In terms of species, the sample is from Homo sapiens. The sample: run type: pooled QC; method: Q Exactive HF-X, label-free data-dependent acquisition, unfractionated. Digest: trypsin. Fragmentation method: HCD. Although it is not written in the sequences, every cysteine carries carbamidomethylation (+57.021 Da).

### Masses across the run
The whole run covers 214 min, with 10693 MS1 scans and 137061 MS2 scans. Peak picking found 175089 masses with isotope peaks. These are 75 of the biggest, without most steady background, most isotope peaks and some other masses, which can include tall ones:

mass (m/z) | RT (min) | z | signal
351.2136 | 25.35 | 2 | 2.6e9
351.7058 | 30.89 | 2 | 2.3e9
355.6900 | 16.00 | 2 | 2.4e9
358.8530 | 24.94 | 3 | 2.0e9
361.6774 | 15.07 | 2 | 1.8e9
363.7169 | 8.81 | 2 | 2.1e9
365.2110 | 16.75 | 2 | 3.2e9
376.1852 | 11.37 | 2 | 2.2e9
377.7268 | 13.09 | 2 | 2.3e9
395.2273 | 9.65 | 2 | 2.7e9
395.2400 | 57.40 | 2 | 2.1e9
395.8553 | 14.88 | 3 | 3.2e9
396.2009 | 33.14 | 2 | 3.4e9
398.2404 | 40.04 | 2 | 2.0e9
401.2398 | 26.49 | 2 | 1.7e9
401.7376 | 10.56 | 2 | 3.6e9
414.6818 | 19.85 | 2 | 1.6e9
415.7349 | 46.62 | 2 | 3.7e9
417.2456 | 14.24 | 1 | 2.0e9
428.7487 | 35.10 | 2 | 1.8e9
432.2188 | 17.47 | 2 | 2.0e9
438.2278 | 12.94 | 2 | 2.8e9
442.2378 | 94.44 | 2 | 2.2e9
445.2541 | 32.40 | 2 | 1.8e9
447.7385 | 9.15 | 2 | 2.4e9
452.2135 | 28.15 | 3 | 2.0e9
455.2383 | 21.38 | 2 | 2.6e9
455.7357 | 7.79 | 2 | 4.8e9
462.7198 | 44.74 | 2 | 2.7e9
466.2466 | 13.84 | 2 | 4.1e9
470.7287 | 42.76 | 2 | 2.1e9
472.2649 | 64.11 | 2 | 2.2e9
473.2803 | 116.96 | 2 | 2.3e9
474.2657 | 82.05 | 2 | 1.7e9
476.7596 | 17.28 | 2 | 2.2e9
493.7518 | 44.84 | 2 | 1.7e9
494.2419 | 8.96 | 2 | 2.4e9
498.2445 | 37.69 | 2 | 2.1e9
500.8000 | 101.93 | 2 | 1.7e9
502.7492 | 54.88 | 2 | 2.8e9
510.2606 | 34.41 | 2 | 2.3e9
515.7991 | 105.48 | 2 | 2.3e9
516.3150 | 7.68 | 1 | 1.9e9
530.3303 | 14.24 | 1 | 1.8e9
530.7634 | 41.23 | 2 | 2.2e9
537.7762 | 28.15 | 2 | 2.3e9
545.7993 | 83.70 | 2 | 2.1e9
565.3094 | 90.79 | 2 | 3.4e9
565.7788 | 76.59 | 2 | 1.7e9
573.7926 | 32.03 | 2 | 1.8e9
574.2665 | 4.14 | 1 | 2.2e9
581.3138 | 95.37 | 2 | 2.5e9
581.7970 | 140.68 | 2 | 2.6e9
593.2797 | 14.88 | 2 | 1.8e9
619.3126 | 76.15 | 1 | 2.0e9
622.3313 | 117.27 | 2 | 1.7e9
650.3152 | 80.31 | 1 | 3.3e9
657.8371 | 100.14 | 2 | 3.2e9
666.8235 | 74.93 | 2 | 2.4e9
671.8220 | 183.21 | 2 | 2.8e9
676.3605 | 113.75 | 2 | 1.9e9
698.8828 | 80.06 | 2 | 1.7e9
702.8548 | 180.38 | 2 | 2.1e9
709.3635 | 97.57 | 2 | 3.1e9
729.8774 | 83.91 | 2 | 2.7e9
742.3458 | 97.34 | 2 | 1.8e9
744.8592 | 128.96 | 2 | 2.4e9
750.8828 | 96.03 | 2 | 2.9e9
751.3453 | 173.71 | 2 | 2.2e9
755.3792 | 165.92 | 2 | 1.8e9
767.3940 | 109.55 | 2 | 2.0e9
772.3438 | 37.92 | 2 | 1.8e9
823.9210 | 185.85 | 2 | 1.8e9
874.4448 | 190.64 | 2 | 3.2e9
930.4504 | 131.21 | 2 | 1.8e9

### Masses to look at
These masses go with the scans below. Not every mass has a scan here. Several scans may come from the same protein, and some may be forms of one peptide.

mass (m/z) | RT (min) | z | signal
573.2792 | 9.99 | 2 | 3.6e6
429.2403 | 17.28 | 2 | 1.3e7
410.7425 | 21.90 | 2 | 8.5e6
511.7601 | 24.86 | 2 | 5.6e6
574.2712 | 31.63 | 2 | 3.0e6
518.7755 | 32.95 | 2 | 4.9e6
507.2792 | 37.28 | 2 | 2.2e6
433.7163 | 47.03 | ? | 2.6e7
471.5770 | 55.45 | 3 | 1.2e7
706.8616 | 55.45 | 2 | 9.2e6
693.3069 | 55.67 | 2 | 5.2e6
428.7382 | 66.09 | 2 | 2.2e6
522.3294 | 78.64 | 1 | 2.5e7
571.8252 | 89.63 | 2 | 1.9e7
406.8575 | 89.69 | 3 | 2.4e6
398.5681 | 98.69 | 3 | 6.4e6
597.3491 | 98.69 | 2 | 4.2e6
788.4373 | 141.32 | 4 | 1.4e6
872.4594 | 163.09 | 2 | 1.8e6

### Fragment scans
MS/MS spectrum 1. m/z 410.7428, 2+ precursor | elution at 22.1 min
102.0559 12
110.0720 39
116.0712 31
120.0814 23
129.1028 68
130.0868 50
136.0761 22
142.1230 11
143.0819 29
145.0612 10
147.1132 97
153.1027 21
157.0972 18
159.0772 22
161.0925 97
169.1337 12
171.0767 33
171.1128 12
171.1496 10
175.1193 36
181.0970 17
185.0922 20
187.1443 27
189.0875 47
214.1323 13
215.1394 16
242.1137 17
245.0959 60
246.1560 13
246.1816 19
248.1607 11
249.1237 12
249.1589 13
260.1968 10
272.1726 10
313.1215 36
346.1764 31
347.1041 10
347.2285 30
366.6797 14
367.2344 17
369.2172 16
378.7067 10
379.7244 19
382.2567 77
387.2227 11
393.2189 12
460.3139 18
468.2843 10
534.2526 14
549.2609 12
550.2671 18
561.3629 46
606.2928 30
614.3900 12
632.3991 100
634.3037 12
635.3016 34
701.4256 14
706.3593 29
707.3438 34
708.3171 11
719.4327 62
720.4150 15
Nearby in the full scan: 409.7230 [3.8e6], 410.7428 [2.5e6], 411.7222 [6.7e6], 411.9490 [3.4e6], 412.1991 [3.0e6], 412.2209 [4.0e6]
Peak identities: 147.11 -> y(1) | 246.18 -> y(2) | 347.23 -> y(3) | 460.31 -> y(4) | 561.36 -> y(5) | 632.40 -> y(6) | 719.43 -> y(7) | 189.09 -> b(2) | 129.10 -> y(1)-H2O | 130.09 -> y(1)-NH3 | 614.39 -> y(6)-H2O | 701.43 -> y(7)-H2O | 171.08 -> b(2)-H2O | 242.11 -> b(3)-H2O | 161.09 -> a(2) | 387.22 -> ATLT internal
Assignment: TSATLTVK, 0.99
From: Obscurin (OBSCN, Q5VST9)

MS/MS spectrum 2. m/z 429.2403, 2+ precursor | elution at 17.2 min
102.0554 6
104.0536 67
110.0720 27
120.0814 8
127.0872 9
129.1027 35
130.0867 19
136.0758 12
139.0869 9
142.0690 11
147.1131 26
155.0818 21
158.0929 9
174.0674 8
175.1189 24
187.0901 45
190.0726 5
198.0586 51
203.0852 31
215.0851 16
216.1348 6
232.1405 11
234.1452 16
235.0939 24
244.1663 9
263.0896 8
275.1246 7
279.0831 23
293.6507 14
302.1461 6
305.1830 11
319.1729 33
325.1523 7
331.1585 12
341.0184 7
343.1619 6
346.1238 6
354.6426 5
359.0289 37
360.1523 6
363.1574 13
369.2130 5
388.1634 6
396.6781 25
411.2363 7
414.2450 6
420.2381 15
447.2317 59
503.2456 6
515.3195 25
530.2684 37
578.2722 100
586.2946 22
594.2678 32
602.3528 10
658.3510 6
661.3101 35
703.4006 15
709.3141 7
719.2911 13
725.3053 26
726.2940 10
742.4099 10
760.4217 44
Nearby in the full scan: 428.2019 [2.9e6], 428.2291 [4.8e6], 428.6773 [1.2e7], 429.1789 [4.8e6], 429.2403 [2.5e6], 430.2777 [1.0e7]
Peak identities: 147.11 -> y(1) | 234.15 -> y(2) | 305.18 -> y(3) | 515.32 -> y(5) | 602.35 -> y(6) | 703.40 -> y(7) | 760.42 -> y(8) | 155.08 -> b(2) | 343.16 -> b(4) | 129.10 -> y(1)-H2O | 130.09 -> y(1)-NH3 | 216.13 -> y(2)-H2O | 742.41 -> y(8)-H2O | 325.15 -> b(4)-H2O | 127.09 -> a(2) | 420.24 -> parent-H2O++
Assignment: PGTSPLASK, 0.99
From: Obscurin (OBSCN, Q5VST9)

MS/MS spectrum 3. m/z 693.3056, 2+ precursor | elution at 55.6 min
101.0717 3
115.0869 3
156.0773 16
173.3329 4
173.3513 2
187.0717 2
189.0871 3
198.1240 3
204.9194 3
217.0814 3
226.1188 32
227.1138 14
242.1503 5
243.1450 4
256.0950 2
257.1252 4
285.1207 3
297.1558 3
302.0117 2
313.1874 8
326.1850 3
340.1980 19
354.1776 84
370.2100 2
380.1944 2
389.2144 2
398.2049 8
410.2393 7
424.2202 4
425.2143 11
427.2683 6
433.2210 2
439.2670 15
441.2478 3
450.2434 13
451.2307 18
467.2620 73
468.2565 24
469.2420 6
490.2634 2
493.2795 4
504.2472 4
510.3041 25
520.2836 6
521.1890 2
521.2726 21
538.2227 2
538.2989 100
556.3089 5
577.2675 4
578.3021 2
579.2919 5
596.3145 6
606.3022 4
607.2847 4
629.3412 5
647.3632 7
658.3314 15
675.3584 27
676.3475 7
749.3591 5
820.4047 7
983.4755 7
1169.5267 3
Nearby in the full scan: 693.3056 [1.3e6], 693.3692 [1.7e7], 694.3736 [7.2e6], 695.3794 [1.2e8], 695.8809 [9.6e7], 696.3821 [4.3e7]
Peak identities: 389.21 -> y(4) | 490.26 -> y(5) | 749.36 -> y(7) | 820.40 -> y(8) | 983.48 -> y(9) | 1169.53 -> y(11) | 217.08 -> b(2) | 256.10 -> b(3)-H2O | 189.09 -> a(2) | 101.07 -> immonium Q
Assignment: DTGEYACVTGGQK, 0.90
From: Obscurin (OBSCN, Q5VST9)

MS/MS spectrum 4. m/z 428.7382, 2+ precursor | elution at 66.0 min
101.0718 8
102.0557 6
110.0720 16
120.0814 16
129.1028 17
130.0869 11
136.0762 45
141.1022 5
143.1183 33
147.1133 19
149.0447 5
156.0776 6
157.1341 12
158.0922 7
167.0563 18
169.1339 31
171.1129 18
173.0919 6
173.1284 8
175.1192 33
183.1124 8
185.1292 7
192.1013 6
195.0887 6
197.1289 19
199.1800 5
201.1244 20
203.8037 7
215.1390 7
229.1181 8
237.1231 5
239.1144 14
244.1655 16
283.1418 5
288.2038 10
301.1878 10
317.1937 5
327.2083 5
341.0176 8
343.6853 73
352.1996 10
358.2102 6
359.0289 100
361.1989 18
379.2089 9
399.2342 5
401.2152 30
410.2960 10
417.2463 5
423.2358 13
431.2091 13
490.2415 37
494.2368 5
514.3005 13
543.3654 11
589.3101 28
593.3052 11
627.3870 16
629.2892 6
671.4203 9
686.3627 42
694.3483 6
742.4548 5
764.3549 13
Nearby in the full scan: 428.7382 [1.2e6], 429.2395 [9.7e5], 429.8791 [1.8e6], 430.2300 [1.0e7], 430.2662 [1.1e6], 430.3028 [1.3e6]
Peak identities: 175.12 -> y(1) | 361.20 -> y(2) | 490.24 -> y(3) | 589.31 -> y(4) | 686.36 -> y(5) | 343.69 -> y(5)++ | 171.11 -> b(2) | 158.09 -> y(1)-NH3 | 143.12 -> a(2) | 102.06 -> immonium E
Assignment: VAPVEWR, 0.99
From: Obscurin (OBSCN, Q5VST9)

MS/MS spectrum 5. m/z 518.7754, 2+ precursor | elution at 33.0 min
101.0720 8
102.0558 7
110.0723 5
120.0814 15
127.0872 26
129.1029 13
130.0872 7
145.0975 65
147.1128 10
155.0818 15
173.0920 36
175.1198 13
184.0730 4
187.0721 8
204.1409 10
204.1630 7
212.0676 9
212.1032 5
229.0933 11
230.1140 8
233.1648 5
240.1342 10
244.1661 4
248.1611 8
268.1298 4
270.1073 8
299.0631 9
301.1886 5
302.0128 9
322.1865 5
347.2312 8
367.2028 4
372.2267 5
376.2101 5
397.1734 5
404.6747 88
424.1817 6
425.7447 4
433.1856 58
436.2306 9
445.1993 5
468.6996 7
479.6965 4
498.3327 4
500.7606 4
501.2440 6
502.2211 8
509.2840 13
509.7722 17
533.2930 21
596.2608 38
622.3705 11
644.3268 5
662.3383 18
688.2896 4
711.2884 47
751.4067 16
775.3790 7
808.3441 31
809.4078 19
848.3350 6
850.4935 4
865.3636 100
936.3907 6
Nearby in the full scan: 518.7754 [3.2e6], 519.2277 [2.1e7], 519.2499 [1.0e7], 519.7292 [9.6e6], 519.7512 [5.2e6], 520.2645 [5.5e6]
Peak identities: 147.11 -> y(1) | 244.17 -> y(2) | 301.19 -> y(3) | 372.23 -> y(4) | 509.28 -> y(5) | 622.37 -> y(6) | 751.41 -> y(7) | 376.21 -> y(7)++ | 850.49 -> y(8) | 425.74 -> y(8)++ | 187.07 -> b(2) | 129.10 -> y(1)-H2O | 130.09 -> y(1)-NH3 | 367.20 -> y(7)-H2O++ | 268.13 -> b(3)-H2O | 397.17 -> b(4)-H2O | 775.38 -> b(8)-H2O | 102.06 -> a(1) | 509.77 -> parent-H2O++ | 110.07 -> immonium H
Assignment: EGVELHAGPK, 0.90
From: Obscurin (OBSCN, Q5VST9)
Apparently also in the isolation window: TAGPDCNFR [z=2] - 173.09 -> b(2) | 175.12 -> y(1) | 230.11 -> b(3) | 322.19 -> y(2) | 436.23 -> y(3) | 596.26 -> y(4) | 711.29 -> y(5) | 808.34 -> y(6) | 865.36 -> y(7)

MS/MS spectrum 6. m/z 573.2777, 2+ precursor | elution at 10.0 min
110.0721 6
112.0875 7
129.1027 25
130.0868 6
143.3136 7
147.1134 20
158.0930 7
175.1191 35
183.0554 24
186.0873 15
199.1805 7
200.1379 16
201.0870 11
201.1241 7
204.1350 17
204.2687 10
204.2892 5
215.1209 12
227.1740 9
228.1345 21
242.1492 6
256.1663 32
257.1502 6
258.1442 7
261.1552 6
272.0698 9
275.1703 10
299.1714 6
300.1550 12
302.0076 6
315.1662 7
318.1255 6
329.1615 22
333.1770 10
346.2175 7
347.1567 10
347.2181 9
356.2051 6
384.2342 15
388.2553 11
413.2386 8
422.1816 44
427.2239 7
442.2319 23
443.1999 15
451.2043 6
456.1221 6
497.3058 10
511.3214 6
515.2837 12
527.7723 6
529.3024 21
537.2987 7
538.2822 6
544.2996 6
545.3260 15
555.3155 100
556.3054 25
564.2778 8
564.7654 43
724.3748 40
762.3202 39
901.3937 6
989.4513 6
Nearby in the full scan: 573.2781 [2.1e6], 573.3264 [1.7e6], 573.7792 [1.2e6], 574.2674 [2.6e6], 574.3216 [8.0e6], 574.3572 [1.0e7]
Peak identities: 175.12 -> y(1) | 422.18 -> y(3) | 762.32 -> y(6) | 228.13 -> b(2) | 384.23 -> b(3) | 724.37 -> b(6) | 158.09 -> y(1)-NH3 | 318.13 -> y(2)-NH3 | 901.39 -> y(7)-NH3 | 451.20 -> y(7)-NH3++ | 200.14 -> a(2) | 564.28 -> parent-H2O++ | 564.77 -> parent-NH3++ | 112.09 -> immonium R-NH3
Assignment: NLRPQDSCR, 0.45
From: Obscurin (OBSCN, Q5VST9), if the peptide is right

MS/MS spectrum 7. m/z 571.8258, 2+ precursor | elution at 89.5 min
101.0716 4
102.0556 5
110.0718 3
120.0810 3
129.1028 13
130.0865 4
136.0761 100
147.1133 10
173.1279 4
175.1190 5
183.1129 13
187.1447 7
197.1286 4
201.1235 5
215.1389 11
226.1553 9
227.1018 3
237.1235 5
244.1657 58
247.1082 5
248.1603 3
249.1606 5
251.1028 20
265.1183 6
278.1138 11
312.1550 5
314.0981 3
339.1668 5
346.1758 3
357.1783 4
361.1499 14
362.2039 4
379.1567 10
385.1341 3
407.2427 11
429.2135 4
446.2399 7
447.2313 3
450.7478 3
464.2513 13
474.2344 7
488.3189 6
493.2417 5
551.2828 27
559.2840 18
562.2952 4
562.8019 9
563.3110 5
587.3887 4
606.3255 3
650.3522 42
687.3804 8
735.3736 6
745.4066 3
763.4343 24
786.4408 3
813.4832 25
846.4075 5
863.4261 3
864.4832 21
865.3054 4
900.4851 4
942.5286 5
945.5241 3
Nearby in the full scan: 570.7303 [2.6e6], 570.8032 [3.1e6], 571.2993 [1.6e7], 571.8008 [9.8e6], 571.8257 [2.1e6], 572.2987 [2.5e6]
Peak identities: 175.12 -> y(1) | 488.32 -> y(4) | 587.39 -> y(5) | 813.48 -> y(7) | 407.24 -> y(7)++ | 942.53 -> y(8) | 201.12 -> b(2) | 183.11 -> b(2)-H2O | 312.16 -> b(3)-H2O | 173.13 -> a(2) | 563.31 -> parent-NH3++ | 102.06 -> immonium E
Assignment: VTEPEVTIVR, 0.90
From: Obscurin (OBSCN, Q5VST9)
Apparently also in the isolation window: GGYTLVSGYPK [z=2] - 147.11 -> y(1) | 244.17 -> y(2) | 278.11 -> b(3) | 464.25 -> y(4) | 551.28 -> y(5) | 650.35 -> y(6) | 763.43 -> y(7) | 864.48 -> y(8)

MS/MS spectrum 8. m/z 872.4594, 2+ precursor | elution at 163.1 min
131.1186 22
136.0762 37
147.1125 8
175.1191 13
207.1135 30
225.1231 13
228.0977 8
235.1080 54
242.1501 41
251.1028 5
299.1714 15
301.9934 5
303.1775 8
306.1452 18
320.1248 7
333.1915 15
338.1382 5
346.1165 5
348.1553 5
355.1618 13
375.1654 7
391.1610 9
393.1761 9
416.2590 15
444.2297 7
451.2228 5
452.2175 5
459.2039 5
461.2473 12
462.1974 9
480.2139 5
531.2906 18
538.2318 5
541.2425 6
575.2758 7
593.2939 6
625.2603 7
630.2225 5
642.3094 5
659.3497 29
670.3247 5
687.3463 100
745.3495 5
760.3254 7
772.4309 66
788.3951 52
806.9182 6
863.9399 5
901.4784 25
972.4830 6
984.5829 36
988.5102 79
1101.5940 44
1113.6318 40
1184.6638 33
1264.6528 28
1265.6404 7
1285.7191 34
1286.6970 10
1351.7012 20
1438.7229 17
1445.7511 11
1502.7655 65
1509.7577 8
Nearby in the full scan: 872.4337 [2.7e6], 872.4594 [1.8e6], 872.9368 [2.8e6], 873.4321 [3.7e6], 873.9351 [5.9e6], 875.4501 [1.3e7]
Peak identities: 175.12 -> y(1) | 303.18 -> y(2) | 416.26 -> y(3) | 531.29 -> y(4) | 659.35 -> y(5) | 772.43 -> y(6) | 984.58 -> y(8) | 1113.63 -> y(9) | 1184.66 -> y(10) | 1285.72 -> y(11) | 1445.75 -> y(12) | 1502.77 -> y(13) | 242.15 -> b(2) | 299.17 -> b(3) | 459.20 -> b(4) | 760.33 -> b(7) | 972.48 -> b(9) | 806.92 -> y(14)-H2O++ | 225.12 -> b(2)-NH3 | 863.94 -> parent-NH3++ | 346.12 -> QGC internal
Assignment: LQGCTAELVLQDLQR, 0.99
From: Obscurin (OBSCN, Q5VST9)
Apparently also in the isolation window: YAASSYLSLTPEQWK [z=2] - 147.11 -> y(1) | 235.11 -> b(2) | 306.15 -> b(3) | 333.19 -> y(2) | 393.18 -> b(4) | 687.35 -> y(5) | 788.40 -> y(6) | 901.48 -> y(7) | 988.51 -> y(8) | 1101.59 -> y(9) | 1264.65 -> y(10) | 1438.72 -> y(12) | 1509.76 -> y(13)

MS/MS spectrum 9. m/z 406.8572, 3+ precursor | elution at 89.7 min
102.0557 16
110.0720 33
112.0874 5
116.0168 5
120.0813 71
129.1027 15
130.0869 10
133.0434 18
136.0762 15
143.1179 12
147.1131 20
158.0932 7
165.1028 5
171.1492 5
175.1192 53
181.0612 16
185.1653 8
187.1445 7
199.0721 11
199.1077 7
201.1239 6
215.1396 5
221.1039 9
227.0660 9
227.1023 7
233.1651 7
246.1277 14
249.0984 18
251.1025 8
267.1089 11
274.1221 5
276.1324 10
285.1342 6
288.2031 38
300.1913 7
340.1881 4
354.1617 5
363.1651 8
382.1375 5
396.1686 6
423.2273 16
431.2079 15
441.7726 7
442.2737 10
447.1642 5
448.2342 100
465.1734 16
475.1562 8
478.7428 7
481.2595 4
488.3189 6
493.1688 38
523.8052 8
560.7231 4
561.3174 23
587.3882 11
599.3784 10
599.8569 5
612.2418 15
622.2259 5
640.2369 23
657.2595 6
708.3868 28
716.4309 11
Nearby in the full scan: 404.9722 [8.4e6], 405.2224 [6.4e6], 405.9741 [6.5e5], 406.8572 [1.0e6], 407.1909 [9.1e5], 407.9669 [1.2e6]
Peak identities: 175.12 -> y(1) | 288.20 -> y(2) | 448.23 -> y(3) | 561.32 -> y(4) | 708.39 -> y(5) | 423.23 -> y(6)++ | 158.09 -> y(1)-NH3 | 431.21 -> y(3)-NH3 | 478.74 -> y(7)-H2O++ | 227.07 -> b(2)-H2O | 493.17 -> b(4)-H2O | 640.24 -> b(5)-H2O | 102.06 -> a(1) | 246.13 -> IC-CO internal | 249.10 -> EH-H2O internal | 267.11 -> EH internal | 274.12 -> IC internal | 285.13 -> HF internal | 382.14 -> DEH internal | 110.07 -> immonium H | 112.09 -> immonium R-NH3 | 120.08 -> immonium F | 133.04 -> immonium C(cam)
Assignment: EDEHFICIR, 0.99
From: Obscurin (OBSCN, Q5VST9)

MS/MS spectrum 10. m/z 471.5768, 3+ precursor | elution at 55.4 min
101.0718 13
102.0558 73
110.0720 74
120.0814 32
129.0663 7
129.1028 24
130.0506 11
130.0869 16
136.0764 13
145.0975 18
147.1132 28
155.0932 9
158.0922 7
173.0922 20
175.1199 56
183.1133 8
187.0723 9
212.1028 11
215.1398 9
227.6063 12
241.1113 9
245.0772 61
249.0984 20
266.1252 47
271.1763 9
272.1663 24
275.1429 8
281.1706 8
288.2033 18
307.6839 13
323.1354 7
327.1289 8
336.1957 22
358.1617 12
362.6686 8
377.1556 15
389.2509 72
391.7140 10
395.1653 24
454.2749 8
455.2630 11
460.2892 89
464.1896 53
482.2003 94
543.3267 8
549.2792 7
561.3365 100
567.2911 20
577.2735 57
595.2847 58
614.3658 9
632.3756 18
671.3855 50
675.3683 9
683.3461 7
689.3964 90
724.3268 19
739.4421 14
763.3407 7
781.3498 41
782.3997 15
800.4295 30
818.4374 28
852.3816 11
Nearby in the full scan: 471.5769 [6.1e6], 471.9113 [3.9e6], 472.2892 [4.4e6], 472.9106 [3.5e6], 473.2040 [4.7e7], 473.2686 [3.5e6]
Peak identities: 175.12 -> y(1) | 288.20 -> y(2) | 389.25 -> y(3) | 460.29 -> y(4) | 561.34 -> y(5) | 281.17 -> y(5)++ | 632.38 -> y(6) | 689.40 -> y(7) | 818.44 -> y(8) | 266.13 -> b(2) | 395.17 -> b(3) | 482.20 -> b(4) | 595.28 -> b(5) | 724.33 -> b(6) | 362.67 -> b(6)++ | 781.35 -> b(7) | 852.38 -> b(8) | 158.09 -> y(1)-NH3 | 271.18 -> y(2)-NH3 | 543.33 -> y(5)-H2O | 272.17 -> y(5)-H2O++ | 614.37 -> y(6)-H2O | 307.68 -> y(6)-H2O++ | 671.39 -> y(7)-H2O | 336.20 -> y(7)-H2O++ | 800.43 -> y(8)-H2O | 249.10 -> b(2)-NH3 | 377.16 -> b(3)-H2O | 464.19 -> b(4)-H2O | 577.27 -> b(5)-H2O | 763.34 -> b(7)-H2O | 567.29 -> a(5) | 129.07 -> GA internal | 145.10 -> AT-CO internal | 173.09 -> AT internal | 187.07 -> EG internal | 215.14 -> TL internal | 101.07 -> immonium Q | 102.06 -> immonium E | 110.07 -> immonium H
Assignment: HQESIEGATATLR, 0.99
From: Obscurin (OBSCN, Q5VST9)

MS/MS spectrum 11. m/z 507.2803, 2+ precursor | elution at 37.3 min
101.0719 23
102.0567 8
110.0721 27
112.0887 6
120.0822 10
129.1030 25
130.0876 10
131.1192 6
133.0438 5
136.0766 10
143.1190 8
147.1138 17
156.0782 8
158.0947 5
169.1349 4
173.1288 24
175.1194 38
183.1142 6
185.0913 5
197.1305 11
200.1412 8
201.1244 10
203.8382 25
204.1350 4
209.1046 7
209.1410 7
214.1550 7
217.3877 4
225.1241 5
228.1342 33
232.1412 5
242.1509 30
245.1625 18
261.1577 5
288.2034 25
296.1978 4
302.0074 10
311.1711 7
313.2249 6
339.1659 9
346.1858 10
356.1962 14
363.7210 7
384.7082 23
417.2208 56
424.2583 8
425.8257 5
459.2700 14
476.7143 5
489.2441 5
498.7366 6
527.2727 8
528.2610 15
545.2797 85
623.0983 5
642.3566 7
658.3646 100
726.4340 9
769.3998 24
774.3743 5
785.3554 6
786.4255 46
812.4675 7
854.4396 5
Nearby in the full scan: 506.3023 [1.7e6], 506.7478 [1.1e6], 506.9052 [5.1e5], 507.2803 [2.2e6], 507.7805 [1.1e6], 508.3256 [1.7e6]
Peak identities: 175.12 -> y(1) | 232.14 -> y(2) | 346.19 -> y(3) | 417.22 -> y(4) | 545.28 -> y(5) | 658.36 -> y(6) | 786.43 -> y(7) | 228.13 -> b(3) | 356.20 -> b(4) | 158.09 -> y(1)-NH3 | 769.40 -> y(7)-NH3 | 339.17 -> b(4)-NH3 | 200.14 -> a(3) | 214.16 -> LQ-CO internal | 242.15 -> LQ internal | 101.07 -> immonium Q | 112.09 -> immonium R-NH3
Assignment: GGLQLQANGR, 0.99
From: Obscurin (OBSCN, Q5VST9)

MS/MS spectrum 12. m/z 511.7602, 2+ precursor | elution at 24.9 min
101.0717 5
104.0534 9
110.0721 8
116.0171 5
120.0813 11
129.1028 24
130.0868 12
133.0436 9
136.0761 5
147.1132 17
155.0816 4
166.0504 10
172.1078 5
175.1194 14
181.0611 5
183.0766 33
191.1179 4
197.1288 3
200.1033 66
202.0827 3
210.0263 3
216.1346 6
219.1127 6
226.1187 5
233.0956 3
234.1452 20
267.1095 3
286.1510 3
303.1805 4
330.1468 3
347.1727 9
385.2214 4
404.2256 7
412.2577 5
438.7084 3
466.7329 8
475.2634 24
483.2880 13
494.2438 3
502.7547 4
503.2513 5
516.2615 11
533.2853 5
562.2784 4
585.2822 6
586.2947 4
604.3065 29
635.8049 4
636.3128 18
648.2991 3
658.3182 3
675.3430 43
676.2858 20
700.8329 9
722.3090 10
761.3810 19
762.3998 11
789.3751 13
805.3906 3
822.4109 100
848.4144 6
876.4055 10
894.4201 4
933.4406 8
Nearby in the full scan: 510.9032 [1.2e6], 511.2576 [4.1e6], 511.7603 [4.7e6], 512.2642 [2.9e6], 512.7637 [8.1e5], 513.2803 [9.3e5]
Peak identities: 175.12 -> y(1) | 303.18 -> y(2) | 404.23 -> y(3) | 475.26 -> y(4) | 604.31 -> y(5) | 675.34 -> y(6) | 822.41 -> y(7) | 200.10 -> b(2) | 347.17 -> b(3) | 286.15 -> y(2)-NH3 | 586.29 -> y(5)-H2O | 658.32 -> y(6)-NH3 | 805.39 -> y(7)-NH3 | 933.44 -> y(8)-NH3 | 466.73 -> y(8)-H2O++ | 183.08 -> b(2)-NH3 | 330.15 -> b(3)-NH3 | 172.11 -> a(2) | 191.12 -> FA-CO internal | 219.11 -> FA internal | 101.07 -> immonium Q | 120.08 -> immonium F
Assignment: AQFAEATQR selected as M+1, 0.90
From: E3 UFM1-protein ligase 1 (UFL1, O94874)
Apparently also in the isolation window: RVEMCISK [z=2] - 147.11 -> y(1) | 234.15 -> y(2) | 385.22 -> b(3) | 516.26 -> b(4) | 789.38 -> b(6) | 876.41 -> b(7)

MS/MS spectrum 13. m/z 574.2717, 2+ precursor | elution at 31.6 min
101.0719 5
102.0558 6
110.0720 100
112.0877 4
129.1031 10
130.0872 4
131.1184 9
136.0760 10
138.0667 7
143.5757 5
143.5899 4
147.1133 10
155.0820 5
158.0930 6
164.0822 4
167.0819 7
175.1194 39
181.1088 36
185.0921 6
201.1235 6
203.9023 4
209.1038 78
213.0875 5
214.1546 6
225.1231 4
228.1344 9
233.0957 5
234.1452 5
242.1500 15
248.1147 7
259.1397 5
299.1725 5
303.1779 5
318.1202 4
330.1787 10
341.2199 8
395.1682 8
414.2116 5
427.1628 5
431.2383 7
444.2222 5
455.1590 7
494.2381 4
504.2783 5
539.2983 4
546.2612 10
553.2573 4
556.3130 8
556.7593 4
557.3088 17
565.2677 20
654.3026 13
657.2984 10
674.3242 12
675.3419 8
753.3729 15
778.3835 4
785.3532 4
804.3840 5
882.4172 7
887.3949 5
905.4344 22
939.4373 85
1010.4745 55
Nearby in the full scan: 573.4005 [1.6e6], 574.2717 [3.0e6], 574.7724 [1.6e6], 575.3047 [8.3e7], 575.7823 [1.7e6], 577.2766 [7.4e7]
Peak identities: 175.12 -> y(1) | 553.26 -> y(4) | 654.30 -> y(5) | 753.37 -> y(6) | 882.42 -> y(7) | 939.44 -> y(8) | 1010.47 -> y(9) | 209.10 -> b(2) | 395.17 -> b(4) | 494.24 -> b(5) | 158.09 -> y(1)-NH3 | 318.12 -> y(2)-NH3 | 248.11 -> b(3)-H2O | 181.11 -> a(2) | 565.27 -> parent-H2O++ | 201.12 -> VT internal | 102.06 -> immonium E | 110.07 -> immonium H | 112.09 -> immonium R-NH3
Assignment: HAGEVTFACR, 0.99
From: Obscurin (OBSCN, Q5VST9)

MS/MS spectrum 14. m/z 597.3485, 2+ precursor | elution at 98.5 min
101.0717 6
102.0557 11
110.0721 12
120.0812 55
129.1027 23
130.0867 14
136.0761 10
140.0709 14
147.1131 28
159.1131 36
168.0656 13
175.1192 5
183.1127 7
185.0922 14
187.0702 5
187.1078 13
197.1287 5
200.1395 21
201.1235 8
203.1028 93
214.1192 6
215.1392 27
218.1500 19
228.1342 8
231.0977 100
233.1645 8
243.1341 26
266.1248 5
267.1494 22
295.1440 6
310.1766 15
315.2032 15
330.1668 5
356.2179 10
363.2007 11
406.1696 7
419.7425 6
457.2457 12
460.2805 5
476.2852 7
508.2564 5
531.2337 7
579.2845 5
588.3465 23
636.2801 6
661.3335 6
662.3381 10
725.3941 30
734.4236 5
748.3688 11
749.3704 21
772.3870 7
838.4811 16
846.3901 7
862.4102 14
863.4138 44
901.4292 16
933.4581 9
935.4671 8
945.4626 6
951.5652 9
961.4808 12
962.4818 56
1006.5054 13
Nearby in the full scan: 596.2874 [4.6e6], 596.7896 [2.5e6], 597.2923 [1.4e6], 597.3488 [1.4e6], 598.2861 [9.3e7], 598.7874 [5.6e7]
Peak identities: 147.11 -> y(1) | 218.15 -> y(2) | 460.28 -> y(4) | 725.39 -> y(6) | 363.20 -> y(6)++ | 838.48 -> y(7) | 419.74 -> y(7)++ | 951.57 -> y(8) | 476.29 -> y(8)++ | 243.13 -> b(2) | 356.22 -> b(3) | 734.42 -> b(6) | 129.10 -> y(1)-H2O | 130.09 -> y(1)-NH3 | 200.14 -> y(2)-H2O | 201.12 -> y(2)-NH3 | 330.17 -> y(3)-NH3 | 102.06 -> a(1) | 215.14 -> a(2) | 101.07 -> immonium Q | 110.07 -> immonium H
Assignment: ELLIHQLEAK, 0.99
From: Obscurin (OBSCN, Q5VST9)

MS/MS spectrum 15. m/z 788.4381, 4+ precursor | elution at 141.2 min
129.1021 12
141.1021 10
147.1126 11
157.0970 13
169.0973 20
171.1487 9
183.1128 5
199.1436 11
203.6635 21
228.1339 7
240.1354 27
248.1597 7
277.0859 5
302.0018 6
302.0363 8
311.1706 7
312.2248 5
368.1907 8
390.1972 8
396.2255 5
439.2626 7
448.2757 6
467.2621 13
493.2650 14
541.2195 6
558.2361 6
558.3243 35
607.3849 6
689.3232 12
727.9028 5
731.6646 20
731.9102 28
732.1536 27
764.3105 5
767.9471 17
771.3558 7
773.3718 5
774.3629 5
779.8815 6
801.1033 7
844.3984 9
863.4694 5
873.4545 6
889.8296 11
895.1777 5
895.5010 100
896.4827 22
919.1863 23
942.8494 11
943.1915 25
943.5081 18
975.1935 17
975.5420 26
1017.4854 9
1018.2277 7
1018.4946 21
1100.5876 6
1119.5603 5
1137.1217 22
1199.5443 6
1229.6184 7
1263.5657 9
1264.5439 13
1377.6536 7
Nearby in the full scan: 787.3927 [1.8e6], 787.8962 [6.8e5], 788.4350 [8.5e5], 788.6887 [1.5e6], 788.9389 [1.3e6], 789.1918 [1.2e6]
Peak identities: 147.11 -> y(1) | 248.16 -> y(2) | 448.28 -> y(4) | 767.95 -> y(15)++ | 1137.12 -> y(21)++ | 801.10 -> y(22)+++ | 895.50 -> y(25)+++ | 919.19 -> y(26)+++ | 942.85 -> y(27)+++ | 975.19 -> y(28)+++ | 157.10 -> b(2) | 228.13 -> b(3) | 396.23 -> b(5) | 467.26 -> b(6) | 863.47 -> b(26)+++ | 129.10 -> a(2) | 439.26 -> a(6) | 240.14 -> APA internal | 311.17 -> APAA internal | 943.19 -> y(27)+++ M+1
Assignment: VGAPAAPSVKPQQQQEPLAAVRPPLGDLSTK, 0.90
From: Obscurin (OBSCN, Q5VST9)

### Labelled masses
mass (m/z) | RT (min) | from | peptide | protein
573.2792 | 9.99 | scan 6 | NLRPQDSCR (only a guess) | OBSCN, if the peptide is right
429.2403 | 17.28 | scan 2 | PGTSPLASK | OBSCN
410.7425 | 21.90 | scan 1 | TSATLTVK | OBSCN
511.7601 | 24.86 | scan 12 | AQFAEATQR selected as M+1 | UFL1
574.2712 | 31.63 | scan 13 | HAGEVTFACR | OBSCN
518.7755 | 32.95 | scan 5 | EGVELHAGPK | OBSCN
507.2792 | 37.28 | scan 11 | GGLQLQANGR | OBSCN
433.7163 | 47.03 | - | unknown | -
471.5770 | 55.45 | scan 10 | HQESIEGATATLR | OBSCN
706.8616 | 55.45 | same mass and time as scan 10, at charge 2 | HQESIEGATATLR | OBSCN
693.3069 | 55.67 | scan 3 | DTGEYACVTGGQK | OBSCN
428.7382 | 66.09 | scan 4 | VAPVEWR | OBSCN
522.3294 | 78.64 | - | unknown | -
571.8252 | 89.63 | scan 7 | VTEPEVTIVR | OBSCN
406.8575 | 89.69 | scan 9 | EDEHFICIR | OBSCN
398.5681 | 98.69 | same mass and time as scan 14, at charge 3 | ELLIHQLEAK | OBSCN
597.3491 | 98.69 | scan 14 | ELLIHQLEAK | OBSCN
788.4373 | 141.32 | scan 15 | VGAPAAPSVKPQQQQEPLAAVRPPLGDLSTK | OBSCN
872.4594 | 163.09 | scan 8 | LQGCTAELVLQDLQR | OBSCN

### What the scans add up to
- Scans 1, 2, 3, 4, 5, 7, 8, 9, 10, 11, 13, 14 and 15: 13 peptides of Obscurin (OBSCN, Q5VST9). These scans cover residues 3370-3382, 3439-3446, 3476-3482, 3925-3934, 3939-3953, 4105-4114, 4125-4147, 4154-4163, 4500-4509, 4826-4865 and 5053-5061 of its 7968 residues. Scan 6 may belong here too.